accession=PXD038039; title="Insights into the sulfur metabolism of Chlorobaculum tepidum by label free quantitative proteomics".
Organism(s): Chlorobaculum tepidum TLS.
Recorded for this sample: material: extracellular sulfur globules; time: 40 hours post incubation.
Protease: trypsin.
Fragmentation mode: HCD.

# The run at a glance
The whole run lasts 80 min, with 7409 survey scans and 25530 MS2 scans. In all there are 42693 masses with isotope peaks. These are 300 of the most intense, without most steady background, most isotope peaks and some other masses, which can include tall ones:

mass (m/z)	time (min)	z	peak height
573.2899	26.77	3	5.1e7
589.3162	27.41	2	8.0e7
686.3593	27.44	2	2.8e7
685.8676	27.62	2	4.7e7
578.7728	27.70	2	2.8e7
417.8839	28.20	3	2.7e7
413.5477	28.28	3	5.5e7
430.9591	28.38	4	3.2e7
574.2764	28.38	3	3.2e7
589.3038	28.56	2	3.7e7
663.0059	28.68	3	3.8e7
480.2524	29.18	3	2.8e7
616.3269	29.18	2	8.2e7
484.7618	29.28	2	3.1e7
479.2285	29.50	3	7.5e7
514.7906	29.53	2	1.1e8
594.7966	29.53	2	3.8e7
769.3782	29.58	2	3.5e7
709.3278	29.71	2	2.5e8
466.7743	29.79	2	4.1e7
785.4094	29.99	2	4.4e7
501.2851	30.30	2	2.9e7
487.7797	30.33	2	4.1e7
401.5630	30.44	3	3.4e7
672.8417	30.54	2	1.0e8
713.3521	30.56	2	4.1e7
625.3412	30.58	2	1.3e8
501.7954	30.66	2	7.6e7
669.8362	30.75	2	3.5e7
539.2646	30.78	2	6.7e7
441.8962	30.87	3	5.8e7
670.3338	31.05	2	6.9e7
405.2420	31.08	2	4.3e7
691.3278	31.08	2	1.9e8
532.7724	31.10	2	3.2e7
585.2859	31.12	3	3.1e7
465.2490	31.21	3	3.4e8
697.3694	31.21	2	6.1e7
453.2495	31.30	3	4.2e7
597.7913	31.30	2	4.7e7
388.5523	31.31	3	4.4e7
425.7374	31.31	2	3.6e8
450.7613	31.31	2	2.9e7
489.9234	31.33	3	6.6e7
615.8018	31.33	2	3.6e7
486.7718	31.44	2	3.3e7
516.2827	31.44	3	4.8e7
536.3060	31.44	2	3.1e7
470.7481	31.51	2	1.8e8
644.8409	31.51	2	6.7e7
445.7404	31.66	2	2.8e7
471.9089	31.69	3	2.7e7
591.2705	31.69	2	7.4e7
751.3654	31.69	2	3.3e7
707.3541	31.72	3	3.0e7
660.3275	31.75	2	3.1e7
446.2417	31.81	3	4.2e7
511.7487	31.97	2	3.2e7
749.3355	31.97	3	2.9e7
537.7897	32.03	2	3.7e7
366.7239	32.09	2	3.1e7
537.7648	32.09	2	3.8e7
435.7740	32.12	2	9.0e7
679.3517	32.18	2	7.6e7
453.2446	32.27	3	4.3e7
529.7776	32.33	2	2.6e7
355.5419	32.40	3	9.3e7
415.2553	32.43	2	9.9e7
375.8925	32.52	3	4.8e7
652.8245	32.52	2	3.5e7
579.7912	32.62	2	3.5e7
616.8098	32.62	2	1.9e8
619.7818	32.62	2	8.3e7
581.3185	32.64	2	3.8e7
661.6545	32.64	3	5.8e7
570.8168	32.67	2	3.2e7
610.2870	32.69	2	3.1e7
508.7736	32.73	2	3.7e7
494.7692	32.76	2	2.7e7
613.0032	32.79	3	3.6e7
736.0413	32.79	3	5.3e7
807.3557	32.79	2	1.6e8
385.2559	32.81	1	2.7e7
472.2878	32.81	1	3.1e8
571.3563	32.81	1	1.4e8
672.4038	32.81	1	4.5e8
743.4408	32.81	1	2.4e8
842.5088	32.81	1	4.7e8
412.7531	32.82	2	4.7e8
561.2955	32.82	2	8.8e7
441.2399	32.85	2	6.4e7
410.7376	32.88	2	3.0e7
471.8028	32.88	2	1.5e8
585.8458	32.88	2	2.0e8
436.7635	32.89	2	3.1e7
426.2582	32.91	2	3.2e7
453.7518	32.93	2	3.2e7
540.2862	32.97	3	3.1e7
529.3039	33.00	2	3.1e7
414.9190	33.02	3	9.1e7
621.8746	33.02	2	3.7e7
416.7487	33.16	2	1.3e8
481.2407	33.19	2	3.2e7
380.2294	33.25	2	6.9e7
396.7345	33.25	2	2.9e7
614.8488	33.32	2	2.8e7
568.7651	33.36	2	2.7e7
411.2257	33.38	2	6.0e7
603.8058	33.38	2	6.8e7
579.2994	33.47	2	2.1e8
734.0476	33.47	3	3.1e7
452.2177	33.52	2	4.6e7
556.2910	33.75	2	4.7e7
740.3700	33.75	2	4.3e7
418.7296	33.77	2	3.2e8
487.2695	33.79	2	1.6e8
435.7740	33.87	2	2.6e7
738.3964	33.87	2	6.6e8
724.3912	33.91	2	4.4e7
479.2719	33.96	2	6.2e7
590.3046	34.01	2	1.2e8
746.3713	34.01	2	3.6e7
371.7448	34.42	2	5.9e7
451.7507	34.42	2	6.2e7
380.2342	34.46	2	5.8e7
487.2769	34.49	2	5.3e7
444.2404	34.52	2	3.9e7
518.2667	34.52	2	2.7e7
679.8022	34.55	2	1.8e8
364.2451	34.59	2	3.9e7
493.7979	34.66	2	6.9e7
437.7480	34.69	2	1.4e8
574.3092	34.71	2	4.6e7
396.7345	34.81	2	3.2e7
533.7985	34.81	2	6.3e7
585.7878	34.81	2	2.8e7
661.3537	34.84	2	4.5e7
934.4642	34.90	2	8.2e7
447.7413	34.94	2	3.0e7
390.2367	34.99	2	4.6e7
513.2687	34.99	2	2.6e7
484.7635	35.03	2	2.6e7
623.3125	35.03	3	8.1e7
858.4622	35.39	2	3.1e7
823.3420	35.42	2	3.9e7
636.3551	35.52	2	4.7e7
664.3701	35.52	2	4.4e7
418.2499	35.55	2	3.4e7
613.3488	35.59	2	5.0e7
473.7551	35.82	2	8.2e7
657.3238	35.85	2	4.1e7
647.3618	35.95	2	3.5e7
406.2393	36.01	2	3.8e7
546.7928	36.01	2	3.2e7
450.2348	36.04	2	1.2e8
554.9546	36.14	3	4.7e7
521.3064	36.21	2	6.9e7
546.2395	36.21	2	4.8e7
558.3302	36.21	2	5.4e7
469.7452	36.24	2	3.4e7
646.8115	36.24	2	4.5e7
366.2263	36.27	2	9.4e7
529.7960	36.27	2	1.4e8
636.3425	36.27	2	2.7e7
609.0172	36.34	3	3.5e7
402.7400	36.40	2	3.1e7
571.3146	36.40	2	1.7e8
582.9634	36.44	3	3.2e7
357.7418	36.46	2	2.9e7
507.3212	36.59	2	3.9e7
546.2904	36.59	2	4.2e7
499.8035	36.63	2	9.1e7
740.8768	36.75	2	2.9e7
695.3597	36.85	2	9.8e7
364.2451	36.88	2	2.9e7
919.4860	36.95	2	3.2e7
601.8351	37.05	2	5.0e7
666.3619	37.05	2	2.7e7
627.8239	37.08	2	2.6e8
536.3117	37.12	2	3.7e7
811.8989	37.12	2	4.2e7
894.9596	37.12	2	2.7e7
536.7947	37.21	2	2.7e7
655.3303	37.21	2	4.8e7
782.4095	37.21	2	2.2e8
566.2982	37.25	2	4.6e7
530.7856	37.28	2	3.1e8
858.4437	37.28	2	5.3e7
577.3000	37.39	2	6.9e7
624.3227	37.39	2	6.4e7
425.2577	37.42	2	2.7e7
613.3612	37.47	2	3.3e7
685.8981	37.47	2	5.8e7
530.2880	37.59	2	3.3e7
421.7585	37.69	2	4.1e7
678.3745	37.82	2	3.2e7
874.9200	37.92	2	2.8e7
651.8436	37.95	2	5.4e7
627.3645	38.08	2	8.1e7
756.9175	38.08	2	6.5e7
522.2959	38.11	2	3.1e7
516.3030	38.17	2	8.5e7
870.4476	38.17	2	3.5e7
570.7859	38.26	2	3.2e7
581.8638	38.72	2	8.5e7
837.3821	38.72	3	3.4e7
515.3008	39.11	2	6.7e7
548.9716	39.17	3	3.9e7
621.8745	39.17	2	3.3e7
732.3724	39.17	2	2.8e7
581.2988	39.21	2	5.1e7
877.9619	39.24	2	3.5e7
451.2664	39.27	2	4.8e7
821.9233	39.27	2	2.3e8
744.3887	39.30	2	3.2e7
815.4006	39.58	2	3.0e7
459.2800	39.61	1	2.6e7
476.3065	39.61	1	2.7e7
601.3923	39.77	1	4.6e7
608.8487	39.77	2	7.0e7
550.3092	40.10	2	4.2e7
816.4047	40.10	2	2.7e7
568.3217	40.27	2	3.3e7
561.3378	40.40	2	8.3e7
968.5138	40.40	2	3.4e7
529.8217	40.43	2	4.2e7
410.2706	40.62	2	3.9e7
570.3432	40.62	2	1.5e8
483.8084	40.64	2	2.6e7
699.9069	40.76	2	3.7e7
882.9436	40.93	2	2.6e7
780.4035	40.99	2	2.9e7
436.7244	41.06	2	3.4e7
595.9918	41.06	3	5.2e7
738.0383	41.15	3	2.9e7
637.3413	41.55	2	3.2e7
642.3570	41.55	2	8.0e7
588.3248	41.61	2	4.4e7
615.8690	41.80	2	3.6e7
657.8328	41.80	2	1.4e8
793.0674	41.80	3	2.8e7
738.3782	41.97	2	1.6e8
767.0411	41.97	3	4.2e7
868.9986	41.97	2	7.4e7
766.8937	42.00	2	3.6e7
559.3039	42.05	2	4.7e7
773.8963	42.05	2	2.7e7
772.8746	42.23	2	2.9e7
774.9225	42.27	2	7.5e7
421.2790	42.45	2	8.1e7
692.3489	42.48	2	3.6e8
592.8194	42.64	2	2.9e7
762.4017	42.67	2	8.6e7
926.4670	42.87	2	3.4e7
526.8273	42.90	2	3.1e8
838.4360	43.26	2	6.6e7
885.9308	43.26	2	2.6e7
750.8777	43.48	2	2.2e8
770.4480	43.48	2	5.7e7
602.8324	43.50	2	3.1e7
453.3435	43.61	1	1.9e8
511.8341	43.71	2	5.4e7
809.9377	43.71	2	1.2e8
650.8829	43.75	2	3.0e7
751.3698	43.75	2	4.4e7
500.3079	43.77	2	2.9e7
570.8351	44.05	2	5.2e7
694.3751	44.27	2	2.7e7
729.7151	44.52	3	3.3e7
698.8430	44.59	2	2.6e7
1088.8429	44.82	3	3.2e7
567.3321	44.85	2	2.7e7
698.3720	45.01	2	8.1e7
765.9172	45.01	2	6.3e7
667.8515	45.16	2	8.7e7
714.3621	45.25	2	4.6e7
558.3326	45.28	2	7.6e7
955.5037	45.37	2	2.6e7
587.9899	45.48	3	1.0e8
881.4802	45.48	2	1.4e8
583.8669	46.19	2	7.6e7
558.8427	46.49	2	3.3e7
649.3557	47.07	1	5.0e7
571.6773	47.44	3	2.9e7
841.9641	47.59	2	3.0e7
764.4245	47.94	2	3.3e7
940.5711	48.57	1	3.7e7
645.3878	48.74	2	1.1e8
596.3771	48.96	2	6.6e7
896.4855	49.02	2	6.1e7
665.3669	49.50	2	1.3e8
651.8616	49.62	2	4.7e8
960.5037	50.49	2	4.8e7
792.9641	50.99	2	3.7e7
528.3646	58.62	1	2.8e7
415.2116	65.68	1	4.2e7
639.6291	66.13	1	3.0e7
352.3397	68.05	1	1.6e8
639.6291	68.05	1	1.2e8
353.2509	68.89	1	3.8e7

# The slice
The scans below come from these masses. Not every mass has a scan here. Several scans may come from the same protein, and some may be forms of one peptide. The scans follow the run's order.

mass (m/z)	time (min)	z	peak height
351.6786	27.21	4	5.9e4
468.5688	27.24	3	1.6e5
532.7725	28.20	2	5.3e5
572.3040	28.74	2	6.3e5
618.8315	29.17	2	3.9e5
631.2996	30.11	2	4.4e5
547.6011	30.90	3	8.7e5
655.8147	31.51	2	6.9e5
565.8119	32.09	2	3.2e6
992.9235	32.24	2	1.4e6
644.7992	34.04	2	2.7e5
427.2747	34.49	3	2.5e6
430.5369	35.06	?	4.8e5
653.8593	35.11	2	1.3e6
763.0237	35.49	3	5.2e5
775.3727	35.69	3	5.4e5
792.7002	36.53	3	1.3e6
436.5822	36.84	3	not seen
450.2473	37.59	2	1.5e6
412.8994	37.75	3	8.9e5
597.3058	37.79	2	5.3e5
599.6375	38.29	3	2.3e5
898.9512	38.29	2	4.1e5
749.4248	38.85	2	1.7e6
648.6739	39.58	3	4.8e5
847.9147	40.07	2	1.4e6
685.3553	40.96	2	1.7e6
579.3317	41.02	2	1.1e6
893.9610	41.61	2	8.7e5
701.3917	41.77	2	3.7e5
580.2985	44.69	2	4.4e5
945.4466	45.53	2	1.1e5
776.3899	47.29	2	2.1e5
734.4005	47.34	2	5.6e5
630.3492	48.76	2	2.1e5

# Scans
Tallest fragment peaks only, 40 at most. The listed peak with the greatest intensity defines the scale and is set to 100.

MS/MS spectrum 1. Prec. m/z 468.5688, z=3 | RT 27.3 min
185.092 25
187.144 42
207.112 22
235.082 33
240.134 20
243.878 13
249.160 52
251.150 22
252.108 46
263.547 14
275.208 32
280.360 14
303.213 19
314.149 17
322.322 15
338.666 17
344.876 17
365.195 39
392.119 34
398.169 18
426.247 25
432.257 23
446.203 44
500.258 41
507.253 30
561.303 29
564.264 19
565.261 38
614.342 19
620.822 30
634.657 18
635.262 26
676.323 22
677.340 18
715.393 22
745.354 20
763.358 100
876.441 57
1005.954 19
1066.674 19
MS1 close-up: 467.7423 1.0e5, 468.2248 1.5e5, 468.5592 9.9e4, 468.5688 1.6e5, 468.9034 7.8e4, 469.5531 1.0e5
Assigned peaks: y2 = 303.213, y3 = 432.257, y4 = 561.303, y5 = 676.323, y5++ = 338.666, y6 = 763.358, y7 = 876.441, y8++ = 507.253, y10++ = 620.822, y6-H2O = 745.354, a2 = 249.160, internal LNH = 365.195
Sequences that fit:
* YLNHLSDEERK (firm)
Source protein: HPr kinase/phosphorylase (hprK, Q8KBZ7)

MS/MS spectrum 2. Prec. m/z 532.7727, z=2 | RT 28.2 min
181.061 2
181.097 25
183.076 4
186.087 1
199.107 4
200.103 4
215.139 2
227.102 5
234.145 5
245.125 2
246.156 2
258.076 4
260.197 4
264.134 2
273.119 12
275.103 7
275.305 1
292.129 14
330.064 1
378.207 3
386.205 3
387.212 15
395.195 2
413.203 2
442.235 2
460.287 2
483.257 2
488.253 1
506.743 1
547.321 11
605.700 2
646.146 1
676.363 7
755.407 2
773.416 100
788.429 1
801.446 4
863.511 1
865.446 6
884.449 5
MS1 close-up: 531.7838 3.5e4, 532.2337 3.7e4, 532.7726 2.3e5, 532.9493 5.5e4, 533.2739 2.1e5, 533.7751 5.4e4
Assigned peaks: y4 = 460.287, y5 = 547.321, y6 = 676.363, y7 = 773.416, y7++ = 387.212, b2 = 292.129, y2-NH3 = 245.125, y7-H2O = 755.407, y7-H2O++ = 378.207, y8-NH3 = 884.449, y8-H2O++ = 442.235, b2-NH3 = 275.103, a2 = 264.134, internal PE-CO = 199.107, internal PE = 227.102, internal PESV = 413.203
Sequences that fit:
* YQPESVVSR (firm)
Source protein: FAD:protein FMN transferase (CT1074, Q8KDH6)

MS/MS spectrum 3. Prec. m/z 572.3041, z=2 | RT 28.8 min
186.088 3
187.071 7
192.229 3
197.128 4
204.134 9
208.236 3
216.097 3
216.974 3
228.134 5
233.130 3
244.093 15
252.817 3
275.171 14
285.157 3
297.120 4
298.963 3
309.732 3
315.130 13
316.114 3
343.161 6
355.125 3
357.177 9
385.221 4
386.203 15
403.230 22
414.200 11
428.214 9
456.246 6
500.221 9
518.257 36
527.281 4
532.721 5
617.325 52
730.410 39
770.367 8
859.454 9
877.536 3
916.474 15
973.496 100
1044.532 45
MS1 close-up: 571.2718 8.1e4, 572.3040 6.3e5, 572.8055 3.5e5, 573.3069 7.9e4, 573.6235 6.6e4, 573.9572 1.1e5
Assigned peaks: y2 = 204.134, y3 = 275.171, y4 = 403.230, y5 = 518.257, y6 = 617.325, y7 = 730.410, y8 = 859.454, y9 = 916.474, y10 = 973.496, y11 = 1044.532, b3 = 228.134, b4 = 285.157, b5 = 414.200, b6 = 527.281, y4-H2O = 385.221, y4-NH3 = 386.203, internal AGG = 186.088, internal GE = 187.071, internal DQ-CO = 216.097, internal DQ = 244.093, internal DQA = 315.130, internal VDQ = 343.161, internal GGEI = 357.177, internal IVDQ = 456.246
Sequences that fit:
* VAGGEIVDQAGK (firm)
Source protein: tRNA-specific 2-thiouridylase MnmA (mnmA, Q8KBD3)

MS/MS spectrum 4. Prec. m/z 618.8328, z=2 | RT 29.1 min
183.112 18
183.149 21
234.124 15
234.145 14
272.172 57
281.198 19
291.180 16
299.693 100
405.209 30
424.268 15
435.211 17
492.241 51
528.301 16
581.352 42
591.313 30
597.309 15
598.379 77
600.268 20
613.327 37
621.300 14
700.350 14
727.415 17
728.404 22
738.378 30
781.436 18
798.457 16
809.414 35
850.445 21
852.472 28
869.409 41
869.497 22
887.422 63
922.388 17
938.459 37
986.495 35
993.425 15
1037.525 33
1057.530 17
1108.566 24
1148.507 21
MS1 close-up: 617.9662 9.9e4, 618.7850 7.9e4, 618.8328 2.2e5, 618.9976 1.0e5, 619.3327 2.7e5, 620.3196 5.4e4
Assigned peaks: y2 = 234.145, y4 = 405.209, y5 = 492.241, y6 = 591.313, y7 = 738.378, y8 = 809.414, y9 = 938.459, y10 = 1037.525, y11 = 1108.566, b2-NH3 = 183.112, b3-H2O = 281.198, b7-H2O = 727.415, b7-NH3 = 728.404, b10-NH3 = 986.495
Sequences that fit:
* KAVEAFVSGNSK (firm)
Source protein: Transcriptional regulator, putative (CT0903, Q8KDZ1)
Probably mixed in: AGDRAEVTSVAAEPAVRR, 3+, precursor 619.00. Ions: y5 = 598.379, y7 = 798.457, y8 = 869.497, b9 = 887.422, b11 = 1057.530

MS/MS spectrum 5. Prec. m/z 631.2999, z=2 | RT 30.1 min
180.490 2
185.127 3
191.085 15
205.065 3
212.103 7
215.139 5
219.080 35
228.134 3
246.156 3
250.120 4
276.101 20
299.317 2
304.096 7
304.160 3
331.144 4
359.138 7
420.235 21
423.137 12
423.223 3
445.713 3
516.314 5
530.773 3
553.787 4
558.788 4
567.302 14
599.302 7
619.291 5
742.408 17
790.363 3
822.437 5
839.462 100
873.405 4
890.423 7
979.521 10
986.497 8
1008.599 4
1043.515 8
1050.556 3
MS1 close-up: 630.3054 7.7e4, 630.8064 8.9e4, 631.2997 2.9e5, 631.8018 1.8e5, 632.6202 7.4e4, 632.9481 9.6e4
Assigned peaks: y2 = 304.160, y4 = 516.314, y6 = 742.408, y7 = 839.462, y7++ = 420.235, y8 = 986.497, y9 = 1043.515, b2 = 219.080, b3 = 276.101, b4 = 423.137, y7-NH3 = 822.437, y9-CH4SO = 979.521, y10-CH4SO = 1050.556, b3-CH4SO = 212.103, b4-CH4SO = 359.138, a2 = 191.085, prec-CH4SO++ = 599.302, internal GM(+15.99) = 205.065, internal PPEV = 423.223
Sequences that fit:
* M(+15.99)AGM(+15.99)PPEVIER (firm)
Source protein: DNA mismatch repair protein MutS (mutS, Q8KCC0)

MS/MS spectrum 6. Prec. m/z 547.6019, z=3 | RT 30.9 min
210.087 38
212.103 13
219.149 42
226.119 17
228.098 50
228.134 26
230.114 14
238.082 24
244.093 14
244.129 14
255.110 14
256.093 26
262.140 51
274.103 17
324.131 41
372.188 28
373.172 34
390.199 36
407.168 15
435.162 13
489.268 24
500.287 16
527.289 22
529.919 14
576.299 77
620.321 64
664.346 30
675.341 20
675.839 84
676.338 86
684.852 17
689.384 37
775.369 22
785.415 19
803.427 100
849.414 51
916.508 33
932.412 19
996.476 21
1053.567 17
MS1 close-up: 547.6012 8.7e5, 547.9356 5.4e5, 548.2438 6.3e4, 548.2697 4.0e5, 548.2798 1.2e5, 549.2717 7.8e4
Assigned peaks: y2 = 262.140, y3 = 390.199, y4 = 489.268, y5 = 576.299, y6 = 689.384, y7 = 803.427, y8 = 916.508, y9 = 1053.567, y9++ = 527.289, y11++ = 620.321, b3 = 274.103, y2-H2O = 244.129, y3-H2O = 372.188, y3-NH3 = 373.172, y7-H2O = 785.415, y12-H2O++ = 675.341, y12-NH3++ = 675.839, b3-H2O = 256.093, internal TQ-H2O = 212.103, internal IN = 228.134, internal TQ = 230.114, internal QD = 244.093, internal GEH = 324.131, y12-NH3++ iso1 = 676.338
Sequences that fit:
* DGTQGEHINLSVQDK (firm)
Source protein: Citramalate synthase (leuA-1, Q8KES0)

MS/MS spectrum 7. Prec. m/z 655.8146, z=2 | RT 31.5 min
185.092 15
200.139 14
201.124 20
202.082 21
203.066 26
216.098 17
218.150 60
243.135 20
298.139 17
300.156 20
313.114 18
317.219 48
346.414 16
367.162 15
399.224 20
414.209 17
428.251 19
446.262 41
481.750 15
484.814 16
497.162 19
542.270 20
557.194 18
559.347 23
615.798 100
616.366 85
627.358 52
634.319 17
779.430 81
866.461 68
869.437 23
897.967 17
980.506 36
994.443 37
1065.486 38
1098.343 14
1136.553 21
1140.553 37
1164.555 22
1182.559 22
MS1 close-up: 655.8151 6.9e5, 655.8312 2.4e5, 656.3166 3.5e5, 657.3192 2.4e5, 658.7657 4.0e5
Assigned peaks: y2 = 218.150, y3 = 317.219, y4 = 446.262, y5 = 559.347, y6 = 616.366, y7 = 779.430, y8 = 866.461, y9 = 980.506, y11 = 1182.559, b3 = 216.098, y2-H2O = 200.139, y2-NH3 = 201.124, y4-H2O = 428.251, y9-H2O++ = 481.750, y11-H2O = 1164.555, b4-H2O = 313.114, internal NS = 202.082, internal SD = 203.066, internal IE = 243.135, internal GIE = 300.156, internal GIEV = 399.224
Sequences that fit:
* GASDNSYGIEVAK (firm)
Source protein: DNA mismatch repair protein MutS (mutS, Q8KCC0)

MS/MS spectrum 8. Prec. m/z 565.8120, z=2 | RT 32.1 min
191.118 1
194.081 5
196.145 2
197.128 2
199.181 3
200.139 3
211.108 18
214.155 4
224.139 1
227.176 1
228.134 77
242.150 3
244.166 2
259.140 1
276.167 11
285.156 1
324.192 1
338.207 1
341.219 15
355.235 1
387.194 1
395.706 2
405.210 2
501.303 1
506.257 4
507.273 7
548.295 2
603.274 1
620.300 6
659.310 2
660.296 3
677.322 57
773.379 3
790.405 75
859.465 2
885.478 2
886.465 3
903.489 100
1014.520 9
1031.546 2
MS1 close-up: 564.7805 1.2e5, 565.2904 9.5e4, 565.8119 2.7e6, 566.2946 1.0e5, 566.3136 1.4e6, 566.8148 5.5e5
Assigned peaks: y2 = 276.167, y3 = 405.210, y4 = 506.257, y5 = 620.300, y6 = 677.322, y7 = 790.405, y7++ = 395.706, y8 = 903.489, y9 = 1031.546, b2 = 228.134, b3 = 341.219, y2-NH3 = 259.140, y5-NH3 = 603.274, y6-H2O = 659.310, y6-NH3 = 660.296, y7-NH3 = 773.379, y8-H2O = 885.478, y8-NH3 = 886.465, y9-NH3 = 1014.520, y9-H2O++ = 507.273, b2-NH3 = 211.108, b3-NH3 = 324.192, a2 = 200.139, internal IL-CO = 199.181, internal QI-CO = 214.155, internal IL = 227.176, internal QI = 242.150, internal LGN = 285.156, internal QIL = 355.235
Sequences that fit:
* VQILGNTETR (firm)
Source protein: HPr kinase/phosphorylase (hprK, Q8KBZ7)

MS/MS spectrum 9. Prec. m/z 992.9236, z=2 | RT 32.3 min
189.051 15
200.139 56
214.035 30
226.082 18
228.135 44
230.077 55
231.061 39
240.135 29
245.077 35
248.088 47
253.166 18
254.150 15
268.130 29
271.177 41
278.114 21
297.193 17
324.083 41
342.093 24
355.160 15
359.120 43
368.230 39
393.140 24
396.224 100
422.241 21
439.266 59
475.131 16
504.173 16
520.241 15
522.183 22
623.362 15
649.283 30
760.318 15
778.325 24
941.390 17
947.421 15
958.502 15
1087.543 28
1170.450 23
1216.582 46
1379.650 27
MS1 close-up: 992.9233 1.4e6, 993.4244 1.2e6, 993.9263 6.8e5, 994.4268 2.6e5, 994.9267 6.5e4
Assigned peaks: y2 = 248.088, b2 = 200.139, b3 = 271.177, b4 = 368.230, b5 = 439.266, b10 = 958.502, b11 = 1087.543, b12 = 1216.582, b13 = 1379.650, y2-H2O = 230.077, y2-NH3 = 231.061, y3-H2O = 359.120, y4-NH3 = 475.131, b3-H2O = 253.166, b3-NH3 = 254.150, b5-NH3 = 422.241, internal APA = 240.135, internal DE = 245.077, internal YN = 278.114, internal KAP = 297.193, internal YND = 393.140, internal PSTSF = 520.241, internal EYND = 522.183, internal PSTSFE = 649.283
Sequences that fit:
* AKAPAPSTSFEEYNDEND (firm)
Source protein: HPr kinase/phosphorylase (hprK, Q8KBZ7)

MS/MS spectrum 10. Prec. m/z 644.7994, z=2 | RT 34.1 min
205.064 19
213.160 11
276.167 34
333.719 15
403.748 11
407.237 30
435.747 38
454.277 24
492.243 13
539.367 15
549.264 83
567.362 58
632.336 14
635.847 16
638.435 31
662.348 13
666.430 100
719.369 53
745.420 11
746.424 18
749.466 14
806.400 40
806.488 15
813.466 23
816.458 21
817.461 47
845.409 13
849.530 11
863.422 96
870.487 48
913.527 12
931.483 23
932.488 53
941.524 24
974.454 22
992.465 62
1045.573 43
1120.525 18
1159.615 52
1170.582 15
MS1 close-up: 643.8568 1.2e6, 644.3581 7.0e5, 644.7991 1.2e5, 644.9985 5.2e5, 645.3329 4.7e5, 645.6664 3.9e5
Assigned peaks: none
Sequences that fit: no peptide assigned
A peptide near this m/z would explain some peaks: RPTVLVM(+15.99)GAEGSGLGSETR, 3+, precursor 645.00. Ions: y2 = 276.167, b4 = 454.277, y4 = 492.243, y5 = 549.264, b5 = 567.362, y6 = 662.348, b6 = 666.430, y7 = 719.369, y8 = 806.400, b7 = 813.466, y9 = 863.422, b8 = 870.487, b9 = 941.524, y10 = 992.465, y12 = 1120.525

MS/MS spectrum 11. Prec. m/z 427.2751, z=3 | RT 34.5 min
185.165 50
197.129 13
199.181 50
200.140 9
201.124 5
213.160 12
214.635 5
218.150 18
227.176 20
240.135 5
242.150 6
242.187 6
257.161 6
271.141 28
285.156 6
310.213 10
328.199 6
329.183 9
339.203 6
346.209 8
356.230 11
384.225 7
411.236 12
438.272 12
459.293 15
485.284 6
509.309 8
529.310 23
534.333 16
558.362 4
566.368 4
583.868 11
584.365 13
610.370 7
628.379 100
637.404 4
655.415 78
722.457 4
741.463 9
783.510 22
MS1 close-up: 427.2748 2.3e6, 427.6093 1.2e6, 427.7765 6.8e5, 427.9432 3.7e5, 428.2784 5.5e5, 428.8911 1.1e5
Assigned peaks: y2 = 218.150, y3 = 346.209, y4 = 459.293, y5 = 558.362, y6 = 655.415, y7 = 783.510, y10++ = 534.333, y11++ = 583.868, b2 = 213.160, b4 = 384.225, b7 = 722.457, y2-H2O = 200.140, y2-NH3 = 201.124, y3-H2O = 328.199, y3-NH3 = 329.183, a2 = 185.165, a3 = 242.187, a4 = 356.230, internal PV = 197.129, internal LQ = 242.150, internal VGN = 271.141, internal GNI = 285.156, internal PVL = 310.213, internal PVLQ = 438.272, internal PVLQA = 509.309, y11++ iso1 = 584.365
Sequences that fit:
* IVGNIKPVLQAK (firm)
Source protein: Glutamate--tRNA ligase (gltX, Q9F724)

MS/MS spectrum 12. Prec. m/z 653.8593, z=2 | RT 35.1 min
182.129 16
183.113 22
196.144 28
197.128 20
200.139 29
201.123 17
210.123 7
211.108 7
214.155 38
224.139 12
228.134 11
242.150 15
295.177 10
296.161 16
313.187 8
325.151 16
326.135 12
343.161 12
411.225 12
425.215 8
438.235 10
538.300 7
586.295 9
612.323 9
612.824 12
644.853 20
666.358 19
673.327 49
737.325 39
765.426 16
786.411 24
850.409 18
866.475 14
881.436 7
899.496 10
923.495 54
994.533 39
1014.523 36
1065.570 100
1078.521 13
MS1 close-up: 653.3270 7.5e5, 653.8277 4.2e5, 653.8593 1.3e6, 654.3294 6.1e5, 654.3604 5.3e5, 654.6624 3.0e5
Assigned peaks: y3 = 425.215, y4 = 538.300, y5 = 666.358, y6 = 765.426, y7 = 866.475, y8 = 923.495, y9 = 994.533, y10 = 1065.570, b2 = 242.150, b3 = 313.187, b2-H2O = 224.139, b3-H2O = 295.177, b3-NH3 = 296.161, a2 = 214.155, prec-H2O++ = 644.853, internal TV-H2O = 183.113, internal VQ-CO = 200.139, internal TV = 201.123, internal VQ = 228.134
Sequences that fit:
* QIAAGTVQLYSR (firm)
Source protein: succinate dehydrogenase (sdhA, Q8KAA0)

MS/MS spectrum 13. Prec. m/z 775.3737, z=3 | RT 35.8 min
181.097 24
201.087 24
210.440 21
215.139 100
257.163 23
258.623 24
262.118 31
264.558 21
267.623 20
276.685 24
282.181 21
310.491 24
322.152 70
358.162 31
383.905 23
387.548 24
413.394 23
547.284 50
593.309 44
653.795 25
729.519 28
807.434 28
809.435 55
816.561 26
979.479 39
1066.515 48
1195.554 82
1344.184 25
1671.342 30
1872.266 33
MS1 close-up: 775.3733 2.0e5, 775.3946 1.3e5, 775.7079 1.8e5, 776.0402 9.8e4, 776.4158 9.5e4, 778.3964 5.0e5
Assigned peaks: none
Sequences that fit: no confident match

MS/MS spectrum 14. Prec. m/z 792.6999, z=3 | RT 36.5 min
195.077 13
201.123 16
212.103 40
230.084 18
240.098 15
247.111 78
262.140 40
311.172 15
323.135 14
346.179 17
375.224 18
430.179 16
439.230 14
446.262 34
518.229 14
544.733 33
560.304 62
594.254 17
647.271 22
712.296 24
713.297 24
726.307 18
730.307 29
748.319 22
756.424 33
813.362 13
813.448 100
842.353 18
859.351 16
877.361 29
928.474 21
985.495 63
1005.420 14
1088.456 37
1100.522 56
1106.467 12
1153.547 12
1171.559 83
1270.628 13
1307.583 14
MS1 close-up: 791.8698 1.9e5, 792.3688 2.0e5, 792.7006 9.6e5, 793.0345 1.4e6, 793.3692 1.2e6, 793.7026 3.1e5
Assigned peaks: y2 = 262.140, y3 = 375.224, y4 = 446.262, y5 = 560.304, y7 = 756.424, y8 = 813.448, y9 = 928.474, y10 = 985.495, y11 = 1100.522, y12 = 1171.559, y13 = 1270.628, b2 = 247.111, b3 = 346.179, b5 = 518.229, b6 = 647.271, b7 = 748.319, b8 = 877.361, b9 = 1005.420, b10 = 1106.467, y12-H2O = 1153.547, b7-H2O = 730.307, b8-CH4SO = 813.362, b8-H2O = 859.351, b10-H2O = 1088.456, internal TV = 201.123, internal PVN = 311.172
Sequences that fit:
* VM(+15.99)VGDETEQTVADGDGPVNALDK (firm)
Source protein: Citramalate synthase (leuA-1, Q8KES0)

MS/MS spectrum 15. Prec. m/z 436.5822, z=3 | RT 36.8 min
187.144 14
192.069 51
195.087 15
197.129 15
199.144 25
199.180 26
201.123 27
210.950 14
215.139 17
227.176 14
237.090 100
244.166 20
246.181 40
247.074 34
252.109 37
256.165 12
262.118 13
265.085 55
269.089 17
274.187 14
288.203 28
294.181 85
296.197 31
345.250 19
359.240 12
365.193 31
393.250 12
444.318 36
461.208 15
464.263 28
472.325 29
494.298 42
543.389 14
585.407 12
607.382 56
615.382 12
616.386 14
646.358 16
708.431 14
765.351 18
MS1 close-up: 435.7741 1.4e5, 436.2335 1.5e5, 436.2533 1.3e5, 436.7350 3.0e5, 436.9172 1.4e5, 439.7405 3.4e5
Assigned peaks: y2 = 246.181, y3 = 345.250, y4 = 444.318, y5 = 543.389, b2 = 195.087, b3 = 252.109, b4 = 365.193, b5 = 464.263, b8 = 765.351
Sequences that fit:
* GHGLVADDVVVVK (firm)
Source protein: HPr kinase/phosphorylase (hprK, Q8KBZ7)

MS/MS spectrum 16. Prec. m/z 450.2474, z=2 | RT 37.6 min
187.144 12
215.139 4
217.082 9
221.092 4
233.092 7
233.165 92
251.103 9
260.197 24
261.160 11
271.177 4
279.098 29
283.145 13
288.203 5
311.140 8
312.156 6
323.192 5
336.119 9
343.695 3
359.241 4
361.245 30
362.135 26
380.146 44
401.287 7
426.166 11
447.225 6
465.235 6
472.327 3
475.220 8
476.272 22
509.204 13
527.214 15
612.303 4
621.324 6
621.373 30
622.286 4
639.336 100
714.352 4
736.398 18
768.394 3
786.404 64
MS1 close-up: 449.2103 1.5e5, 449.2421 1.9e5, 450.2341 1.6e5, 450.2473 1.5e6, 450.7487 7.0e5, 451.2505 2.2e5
Assigned peaks: y2 = 260.197, y3 = 361.245, y4 = 476.272, y5 = 639.336, y6 = 786.404, b2 = 261.160, y5-H2O = 621.324, y6-H2O = 768.394, b5-H2O = 622.286, a2 = 233.165, internal TI-CO = 187.144, internal TI = 215.139, internal DT = 217.082, internal YD-CO = 251.103, internal YD = 279.098, internal FY-CO = 283.145, internal FY = 311.140, internal YDT-H2O = 362.135, internal YDT = 380.146, internal FYD = 426.166, internal FYDT = 527.214
Sequences that fit:
* LFYDTIK (firm)
Source protein: succinate dehydrogenase (sdhA, Q8KAA0)

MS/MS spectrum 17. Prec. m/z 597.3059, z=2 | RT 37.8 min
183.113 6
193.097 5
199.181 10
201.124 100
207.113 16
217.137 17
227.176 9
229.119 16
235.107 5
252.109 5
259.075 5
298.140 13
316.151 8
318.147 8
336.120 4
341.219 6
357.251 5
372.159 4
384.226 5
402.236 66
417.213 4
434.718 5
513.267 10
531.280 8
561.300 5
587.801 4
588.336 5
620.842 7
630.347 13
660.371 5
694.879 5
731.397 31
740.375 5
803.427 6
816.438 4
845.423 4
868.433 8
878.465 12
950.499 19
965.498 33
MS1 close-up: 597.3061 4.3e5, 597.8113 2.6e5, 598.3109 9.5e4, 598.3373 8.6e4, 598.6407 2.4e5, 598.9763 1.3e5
Assigned peaks: y4 = 402.236, y5 = 531.280, y6 = 630.347, y7 = 731.397, y8 = 878.465, y9 = 965.498, b2 = 229.119, b3 = 316.151, y4-H2O = 384.226, y5-H2O = 513.267, b3-H2O = 298.140, a2 = 201.124, internal SF-CO = 207.113, internal SF = 235.107
Sequences that fit:
* DISFTVEPGTK (firm)
Source protein: ABC transporter, ATP-binding protein (CT1501, Q8KCC2)

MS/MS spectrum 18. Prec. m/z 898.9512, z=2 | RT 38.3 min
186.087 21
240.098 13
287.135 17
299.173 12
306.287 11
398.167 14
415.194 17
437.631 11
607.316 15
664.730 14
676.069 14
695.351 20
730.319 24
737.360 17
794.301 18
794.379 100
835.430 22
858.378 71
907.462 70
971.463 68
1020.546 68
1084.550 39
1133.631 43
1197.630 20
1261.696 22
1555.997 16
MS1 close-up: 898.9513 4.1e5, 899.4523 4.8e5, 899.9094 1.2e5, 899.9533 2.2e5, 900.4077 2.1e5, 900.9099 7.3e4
Assigned peaks: y6 = 730.319, y8 = 858.378, y9 = 971.463, y10 = 1084.550, y11 = 1197.630, b2 = 186.087, b3 = 287.135, y7-CH4SO = 737.360, y8-CH4SO = 794.379, y9-CH4SO = 907.462, y10-CH4SO = 1020.546, y11-CH4SO = 1133.631, y12-CH4SO = 1261.696, b7-H2O = 695.351, internal QTGQ = 415.194
Sequences that fit:
* GQTGQQLLIGAYSAM(+15.99)SR (good)
Source protein: succinate dehydrogenase (sdhA, Q8KAA0)

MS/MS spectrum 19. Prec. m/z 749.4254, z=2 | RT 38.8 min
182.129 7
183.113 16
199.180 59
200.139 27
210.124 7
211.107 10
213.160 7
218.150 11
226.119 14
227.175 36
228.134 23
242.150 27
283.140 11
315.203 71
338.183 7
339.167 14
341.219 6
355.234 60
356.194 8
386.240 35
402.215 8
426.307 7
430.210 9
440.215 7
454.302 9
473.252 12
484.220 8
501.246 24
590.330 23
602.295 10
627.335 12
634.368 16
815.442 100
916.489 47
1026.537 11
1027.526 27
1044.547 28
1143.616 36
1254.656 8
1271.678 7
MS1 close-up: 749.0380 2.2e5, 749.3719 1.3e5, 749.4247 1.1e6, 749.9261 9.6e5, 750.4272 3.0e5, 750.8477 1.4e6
Assigned peaks: y2 = 218.150, y3 = 315.203, y4 = 386.240, y6 = 590.330, y8 = 815.442, y9 = 916.489, y10 = 1044.547, y11 = 1143.616, y12 = 1271.678, b2 = 227.175, b3 = 355.234, b4 = 454.302, y2-H2O = 200.139, y10-H2O = 1026.537, y10-NH3 = 1027.526, y12-NH3 = 1254.656, y12-H2O++ = 627.335, a2 = 199.180, a4 = 426.307, internal PQ = 226.119, internal QV = 228.134, internal LQ = 242.150, internal PQG = 283.140, internal LQV = 341.219, internal QVQ = 356.194, internal PQGF = 430.210, internal PQGFA = 501.246
Sequences that fit:
* LLQVQTPQGFAPAK (firm)
Source protein: 2-C-methyl-D-erythritol 4-phosphate cytidylyltransferase (ispD, Q8KCU3)

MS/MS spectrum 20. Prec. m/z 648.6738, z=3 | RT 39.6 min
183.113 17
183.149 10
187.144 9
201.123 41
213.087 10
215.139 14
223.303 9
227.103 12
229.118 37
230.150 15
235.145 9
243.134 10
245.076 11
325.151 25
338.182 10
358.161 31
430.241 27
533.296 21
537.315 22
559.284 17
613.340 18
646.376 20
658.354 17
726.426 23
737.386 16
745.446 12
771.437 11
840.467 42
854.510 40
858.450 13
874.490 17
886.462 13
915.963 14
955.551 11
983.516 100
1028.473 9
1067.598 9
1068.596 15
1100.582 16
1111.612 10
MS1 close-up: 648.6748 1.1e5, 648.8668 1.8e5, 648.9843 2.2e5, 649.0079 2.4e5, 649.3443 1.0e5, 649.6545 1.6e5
Assigned peaks: y4 = 430.241, y5 = 559.284, y6 = 658.354, y7 = 771.437, y8 = 886.462, y9 = 983.516, y10 = 1111.612, y13++ = 737.386, y15++ = 858.450, y16++ = 915.963, b2 = 229.118, b3 = 358.161, a2 = 201.123, internal PD = 213.087, internal EI-CO = 215.139, internal EP = 227.103, internal TK = 230.150, internal EI = 243.134, internal DE = 245.076
Sequences that fit:
* LDEIFNTKPDIVEPASR (firm)
Source protein: ABC transporter, ATP-binding protein (CT1501, Q8KCC2)

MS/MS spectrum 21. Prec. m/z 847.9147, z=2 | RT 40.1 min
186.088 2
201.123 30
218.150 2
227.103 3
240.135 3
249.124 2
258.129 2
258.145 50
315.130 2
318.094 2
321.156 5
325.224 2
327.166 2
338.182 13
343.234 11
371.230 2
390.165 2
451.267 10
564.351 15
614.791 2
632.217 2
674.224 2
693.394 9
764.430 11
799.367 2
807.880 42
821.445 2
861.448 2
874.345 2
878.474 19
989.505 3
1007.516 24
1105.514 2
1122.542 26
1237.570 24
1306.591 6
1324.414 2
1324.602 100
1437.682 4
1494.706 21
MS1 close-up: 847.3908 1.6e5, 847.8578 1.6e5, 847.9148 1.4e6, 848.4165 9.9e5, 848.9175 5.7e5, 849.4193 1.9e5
Assigned peaks: y2 = 338.182, y3 = 451.267, y4 = 564.351, y5 = 693.394, y6 = 764.430, y7 = 878.474, y8 = 1007.516, y9 = 1122.542, y10 = 1237.570, y11 = 1324.602, y12 = 1437.682, y13 = 1494.706, b2 = 201.123, b3 = 258.145, b4 = 371.230, y2-NH3 = 321.156, y7-NH3 = 861.448, y8-H2O = 989.505, y9-NH3 = 1105.514, y11-H2O = 1306.591, b3-H2O = 240.135, a4 = 343.234, internal NA = 186.088, internal ENA = 315.130, internal SDD = 318.094
Sequences that fit:
* SLGISDDENAELIYR (firm)
Source protein: Citramalate synthase (leuA-1, Q8KES0)

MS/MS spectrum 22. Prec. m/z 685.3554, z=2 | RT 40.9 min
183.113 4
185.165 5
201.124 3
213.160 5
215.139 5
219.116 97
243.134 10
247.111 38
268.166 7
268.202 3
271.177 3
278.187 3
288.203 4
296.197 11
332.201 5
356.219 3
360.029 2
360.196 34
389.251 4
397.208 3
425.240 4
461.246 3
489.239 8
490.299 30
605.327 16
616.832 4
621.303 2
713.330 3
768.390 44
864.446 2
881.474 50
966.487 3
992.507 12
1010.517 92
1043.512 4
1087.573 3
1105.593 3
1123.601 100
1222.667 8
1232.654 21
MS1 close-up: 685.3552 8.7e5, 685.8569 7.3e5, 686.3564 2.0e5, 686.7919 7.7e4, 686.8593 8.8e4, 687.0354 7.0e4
Assigned peaks: y2 = 288.203, y3 = 389.251, y4 = 490.299, y5 = 605.327, y6 = 768.390, y7 = 881.474, y8 = 1010.517, y9 = 1123.601, y10 = 1222.667, b2 = 247.111, b3 = 360.196, b4 = 489.239, y2-NH3 = 271.177, y7-NH3 = 864.446, y8-H2O = 992.507, y9-H2O = 1105.593, b2-CH4SO = 183.113, b3-CH4SO = 296.197, b4-CH4SO = 425.240, a2 = 219.116, a3 = 332.201, a4 = 461.246, internal VI-CO = 185.165, internal VI = 213.160, internal TL = 215.139, internal IE = 243.134, internal IEL = 356.219
Sequences that fit:
* M(+15.99)VIELYDTTLR (firm)
Source protein: Citramalate synthase (leuA-1, Q8KES0)

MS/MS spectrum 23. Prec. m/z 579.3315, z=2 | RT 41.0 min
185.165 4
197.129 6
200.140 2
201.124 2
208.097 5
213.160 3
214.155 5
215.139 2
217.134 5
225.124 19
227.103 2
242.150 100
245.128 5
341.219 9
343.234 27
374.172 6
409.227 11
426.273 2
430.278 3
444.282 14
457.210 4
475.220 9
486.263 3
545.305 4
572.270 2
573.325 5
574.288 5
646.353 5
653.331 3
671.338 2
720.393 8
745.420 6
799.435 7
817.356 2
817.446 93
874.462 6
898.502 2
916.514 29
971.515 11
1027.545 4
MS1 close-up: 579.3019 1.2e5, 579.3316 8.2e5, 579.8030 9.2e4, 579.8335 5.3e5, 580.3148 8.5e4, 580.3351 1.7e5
Assigned peaks: y3 = 343.234, y4 = 444.282, y5 = 573.325, y6 = 720.393, y7 = 817.446, y7++ = 409.227, y8 = 916.514, b2 = 242.150, b3 = 341.219, y4-H2O = 426.273, y7-H2O = 799.435, y8-H2O = 898.502, y9-NH3 = 1027.545, b2-NH3 = 225.124, a2 = 214.155, internal VP = 197.129, internal PF-CO = 217.134, internal PF = 245.128, internal PFE = 374.172, internal PFET = 475.220, internal PFETP = 572.270, internal PFETPV = 671.338
Sequences that fit:
* LQVPFETPVK (firm)
Source protein: CRISPR-associated protein, CT1975 family (CT1975, Q8KB23)
Probably mixed in: WPEVTDVVGR, 2+, precursor 579.30. Ions: y4 = 430.278, y5 = 545.305, y6 = 646.353, y7 = 745.420, y8 = 874.462, y9 = 971.515

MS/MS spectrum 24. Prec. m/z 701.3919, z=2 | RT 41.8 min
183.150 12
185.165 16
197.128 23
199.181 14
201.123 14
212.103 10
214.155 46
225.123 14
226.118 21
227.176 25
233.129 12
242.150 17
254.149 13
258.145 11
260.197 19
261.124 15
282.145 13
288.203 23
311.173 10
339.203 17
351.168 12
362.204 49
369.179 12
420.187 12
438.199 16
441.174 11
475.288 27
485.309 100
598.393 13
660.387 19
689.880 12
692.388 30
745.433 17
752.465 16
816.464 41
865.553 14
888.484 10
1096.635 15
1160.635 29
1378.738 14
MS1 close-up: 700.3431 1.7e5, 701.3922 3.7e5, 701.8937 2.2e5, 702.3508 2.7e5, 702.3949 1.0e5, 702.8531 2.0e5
Assigned peaks: y2 = 260.197, y4 = 485.309, y5 = 598.393, y6 = 745.433, y7 = 816.464, y11 = 1160.635, b2 = 242.150, y7-CH4SO = 752.465, y8-CH4SO = 865.553, y11-CH4SO = 1096.635, b2-NH3 = 225.123, b3-NH3 = 282.145, b4-NH3 = 369.179, a2 = 214.155, prec-H2O++ = 692.388, internal SL = 201.123, internal PQ = 226.118, internal LGS = 258.145, internal IPQ = 339.203
Sequences that fit:
* QLGSSLAM(+15.99)IPQLK (firm)
Source protein: DNA mismatch repair protein MutS (mutS, Q8KCC0)

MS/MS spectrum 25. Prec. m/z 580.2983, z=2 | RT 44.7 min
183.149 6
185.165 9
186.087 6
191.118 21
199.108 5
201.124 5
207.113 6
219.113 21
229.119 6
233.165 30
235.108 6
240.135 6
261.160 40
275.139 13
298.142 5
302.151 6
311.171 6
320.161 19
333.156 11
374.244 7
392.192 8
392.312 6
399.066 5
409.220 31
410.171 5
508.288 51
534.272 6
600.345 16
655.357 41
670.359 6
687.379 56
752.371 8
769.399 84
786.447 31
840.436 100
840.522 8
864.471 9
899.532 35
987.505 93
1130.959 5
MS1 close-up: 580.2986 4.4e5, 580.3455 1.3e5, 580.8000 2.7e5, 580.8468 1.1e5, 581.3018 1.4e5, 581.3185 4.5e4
Assigned peaks: y3 = 409.220, y4 = 508.288, y5 = 655.357, y6 = 769.399, y7 = 840.436, y8 = 987.505, b3 = 320.161, y3-NH3 = 392.192, y6-NH3 = 752.371, b3-H2O = 302.151, internal AN = 186.087, internal AF-CO = 191.118, internal SF-CO = 207.113, internal AF = 219.113, internal SF = 235.108, internal FAN = 333.156
Sequences that fit:
* TAFANFVSFR (firm)
Source protein: HPr kinase/phosphorylase (hprK, Q8KBZ7)

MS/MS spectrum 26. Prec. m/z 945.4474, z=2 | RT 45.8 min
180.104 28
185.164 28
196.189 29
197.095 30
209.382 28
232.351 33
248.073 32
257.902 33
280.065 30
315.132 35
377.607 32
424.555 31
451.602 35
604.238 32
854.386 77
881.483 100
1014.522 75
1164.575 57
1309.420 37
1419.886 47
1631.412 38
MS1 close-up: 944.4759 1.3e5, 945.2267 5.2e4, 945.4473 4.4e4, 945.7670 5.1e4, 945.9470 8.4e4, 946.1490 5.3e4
Assigned peaks: none
Sequences that fit: none found

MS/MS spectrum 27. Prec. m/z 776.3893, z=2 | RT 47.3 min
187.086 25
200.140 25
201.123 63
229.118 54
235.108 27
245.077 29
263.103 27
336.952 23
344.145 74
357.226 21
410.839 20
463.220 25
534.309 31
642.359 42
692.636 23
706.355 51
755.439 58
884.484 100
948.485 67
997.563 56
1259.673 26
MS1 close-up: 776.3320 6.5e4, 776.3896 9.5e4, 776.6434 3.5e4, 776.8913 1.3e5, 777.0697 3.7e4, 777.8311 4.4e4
Assigned peaks: y4 = 534.309, y6 = 706.355, y8 = 948.485, b2 = 229.118, b3 = 344.145, y3-CH4SO = 357.226, y6-CH4SO = 642.359, y7-CH4SO = 755.439, y8-CH4SO = 884.484, y9-CH4SO = 997.563, a2 = 201.123
Sequences that fit:
* VEDFIELGDLM(+15.99)VR (good)
Source protein: succinate dehydrogenase (sdhA, Q8KAA0)

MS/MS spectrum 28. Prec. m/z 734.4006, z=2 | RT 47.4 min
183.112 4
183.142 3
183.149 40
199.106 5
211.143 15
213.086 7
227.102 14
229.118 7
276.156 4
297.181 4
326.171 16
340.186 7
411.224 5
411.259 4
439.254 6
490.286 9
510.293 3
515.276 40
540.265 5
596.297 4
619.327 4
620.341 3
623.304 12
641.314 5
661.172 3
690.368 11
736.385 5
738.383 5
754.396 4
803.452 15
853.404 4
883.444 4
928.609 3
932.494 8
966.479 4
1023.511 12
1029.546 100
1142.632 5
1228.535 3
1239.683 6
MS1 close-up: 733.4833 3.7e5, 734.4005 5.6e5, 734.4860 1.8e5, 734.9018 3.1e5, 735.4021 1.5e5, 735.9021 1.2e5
Assigned peaks: y2 = 276.156, y4 = 490.286, y5 = 619.327, y6 = 690.368, y7 = 803.452, y8 = 932.494, y9 = 1029.546, y9++ = 515.276, y10 = 1142.632, y11 = 1239.683, y11++ = 620.341, b2 = 229.118, b3 = 326.171, b4 = 439.254, a4 = 411.259, internal PL-CO = 183.149, internal PE-CO = 199.106, internal PL = 211.143, internal DP = 213.086, internal PE = 227.102, internal LPE = 340.186, internal PELA = 411.224, internal PELAE = 540.265, internal PELAET = 641.314
Sequences that fit:
* LDPLPELAETIEK (firm)
Source protein: DNA mismatch repair protein MutS (mutS, Q8KCC0)

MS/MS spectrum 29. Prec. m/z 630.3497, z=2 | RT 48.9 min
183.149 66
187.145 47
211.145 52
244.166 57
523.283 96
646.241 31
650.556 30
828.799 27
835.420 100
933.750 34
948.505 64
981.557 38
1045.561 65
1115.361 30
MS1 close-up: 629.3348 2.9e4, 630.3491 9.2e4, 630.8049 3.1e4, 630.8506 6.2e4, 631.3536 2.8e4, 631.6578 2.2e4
Assigned peaks: y7 = 835.420, y8 = 948.505, y9 = 1045.561, y9++ = 523.283, y9-CH4SO = 981.557, a2 = 187.145, internal PL-CO = 183.149, internal PL = 211.145
Sequences that fit:
* LTPLDALM(+15.99)ELK (good)
Source protein: DNA mismatch repair protein MutS (mutS, Q8KCC0)

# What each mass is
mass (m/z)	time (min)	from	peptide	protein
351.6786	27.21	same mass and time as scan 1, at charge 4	YLNHLSDEERK	hprK
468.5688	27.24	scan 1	YLNHLSDEERK	hprK
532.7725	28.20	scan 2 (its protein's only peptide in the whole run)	YQPESVVSR	FAD:protein FMN transferase (Q8KDH6) (rests on one peptide)
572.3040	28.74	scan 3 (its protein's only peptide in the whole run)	VAGGEIVDQAGK	mnmA (rests on one peptide)
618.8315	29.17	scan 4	KAVEAFVSGNSK	Transcriptional regulator, putative (Q8KDZ1)
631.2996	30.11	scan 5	M(+15.99)AGM(+15.99)PPEVIER	mutS
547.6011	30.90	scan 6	DGTQGEHINLSVQDK	leuA-1
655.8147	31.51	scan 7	GASDNSYGIEVAK	mutS
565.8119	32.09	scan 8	VQILGNTETR	hprK
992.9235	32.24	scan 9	AKAPAPSTSFEEYNDEND	hprK
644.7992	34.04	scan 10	no label	-
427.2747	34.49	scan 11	IVGNIKPVLQAK	gltX
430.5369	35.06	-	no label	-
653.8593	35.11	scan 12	QIAAGTVQLYSR	sdhA
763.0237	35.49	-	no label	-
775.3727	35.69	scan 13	no label	-
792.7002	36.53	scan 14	VM(+15.99)VGDETEQTVADGDGPVNALDK	leuA-1
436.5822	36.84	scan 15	GHGLVADDVVVVK	hprK
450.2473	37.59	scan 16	LFYDTIK	sdhA
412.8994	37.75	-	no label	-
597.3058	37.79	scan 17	DISFTVEPGTK	ABC transporter, ATP-binding protein (Q8KCC2)
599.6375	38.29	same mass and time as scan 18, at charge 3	GQTGQQLLIGAYSAM(+15.99)SR	sdhA
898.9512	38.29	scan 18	GQTGQQLLIGAYSAM(+15.99)SR	sdhA
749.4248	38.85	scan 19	LLQVQTPQGFAPAK	ispD
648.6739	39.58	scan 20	LDEIFNTKPDIVEPASR	ABC transporter, ATP-binding protein (Q8KCC2)
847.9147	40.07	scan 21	SLGISDDENAELIYR	leuA-1
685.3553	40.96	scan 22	M(+15.99)VIELYDTTLR	leuA-1
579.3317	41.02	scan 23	LQVPFETPVK	CRISPR-associated protein, CT1975 family (Q8KB23)
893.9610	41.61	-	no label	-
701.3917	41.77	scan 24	QLGSSLAM(+15.99)IPQLK	mutS
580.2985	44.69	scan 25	TAFANFVSFR	hprK
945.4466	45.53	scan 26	no label	-
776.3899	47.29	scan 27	VEDFIELGDLM(+15.99)VR	sdhA
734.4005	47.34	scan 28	LDPLPELAETIEK	mutS
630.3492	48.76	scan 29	LTPLDALM(+15.99)ELK	mutS

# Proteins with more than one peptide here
- Scans 1, 8, 9, 15 and 25: 5 peptides of HPr kinase/phosphorylase (hprK, Q8KBZ7). These scans cover residues 67-97, 185-197 and 325-342 of its 342 residues.
- Scans 5, 7, 24, 28 and 29: 5 peptides of DNA mismatch repair protein MutS (mutS, Q8KCC0). These scans cover residues 381-393, 411-423, 781-804 and 857-867 of its 878 residues.
- Scans 6, 14, 21 and 22: 4 peptides of Citramalate synthase (leuA-1, Q8KES0). These scans cover residues 1-26, 113-127 and 419-441 of its 534 residues.
- Scans 12, 16, 18 and 27: 4 peptides of succinate dehydrogenase (sdhA, Q8KAA0). These scans cover residues 97-103, 161-189 and 568-580 of its 646 residues.
- Scans 17 and 20: 2 peptides of ABC transporter, ATP-binding protein (CT1501, Q8KCC2). These scans cover residues 309-325 and 358-368 of its 584 residues.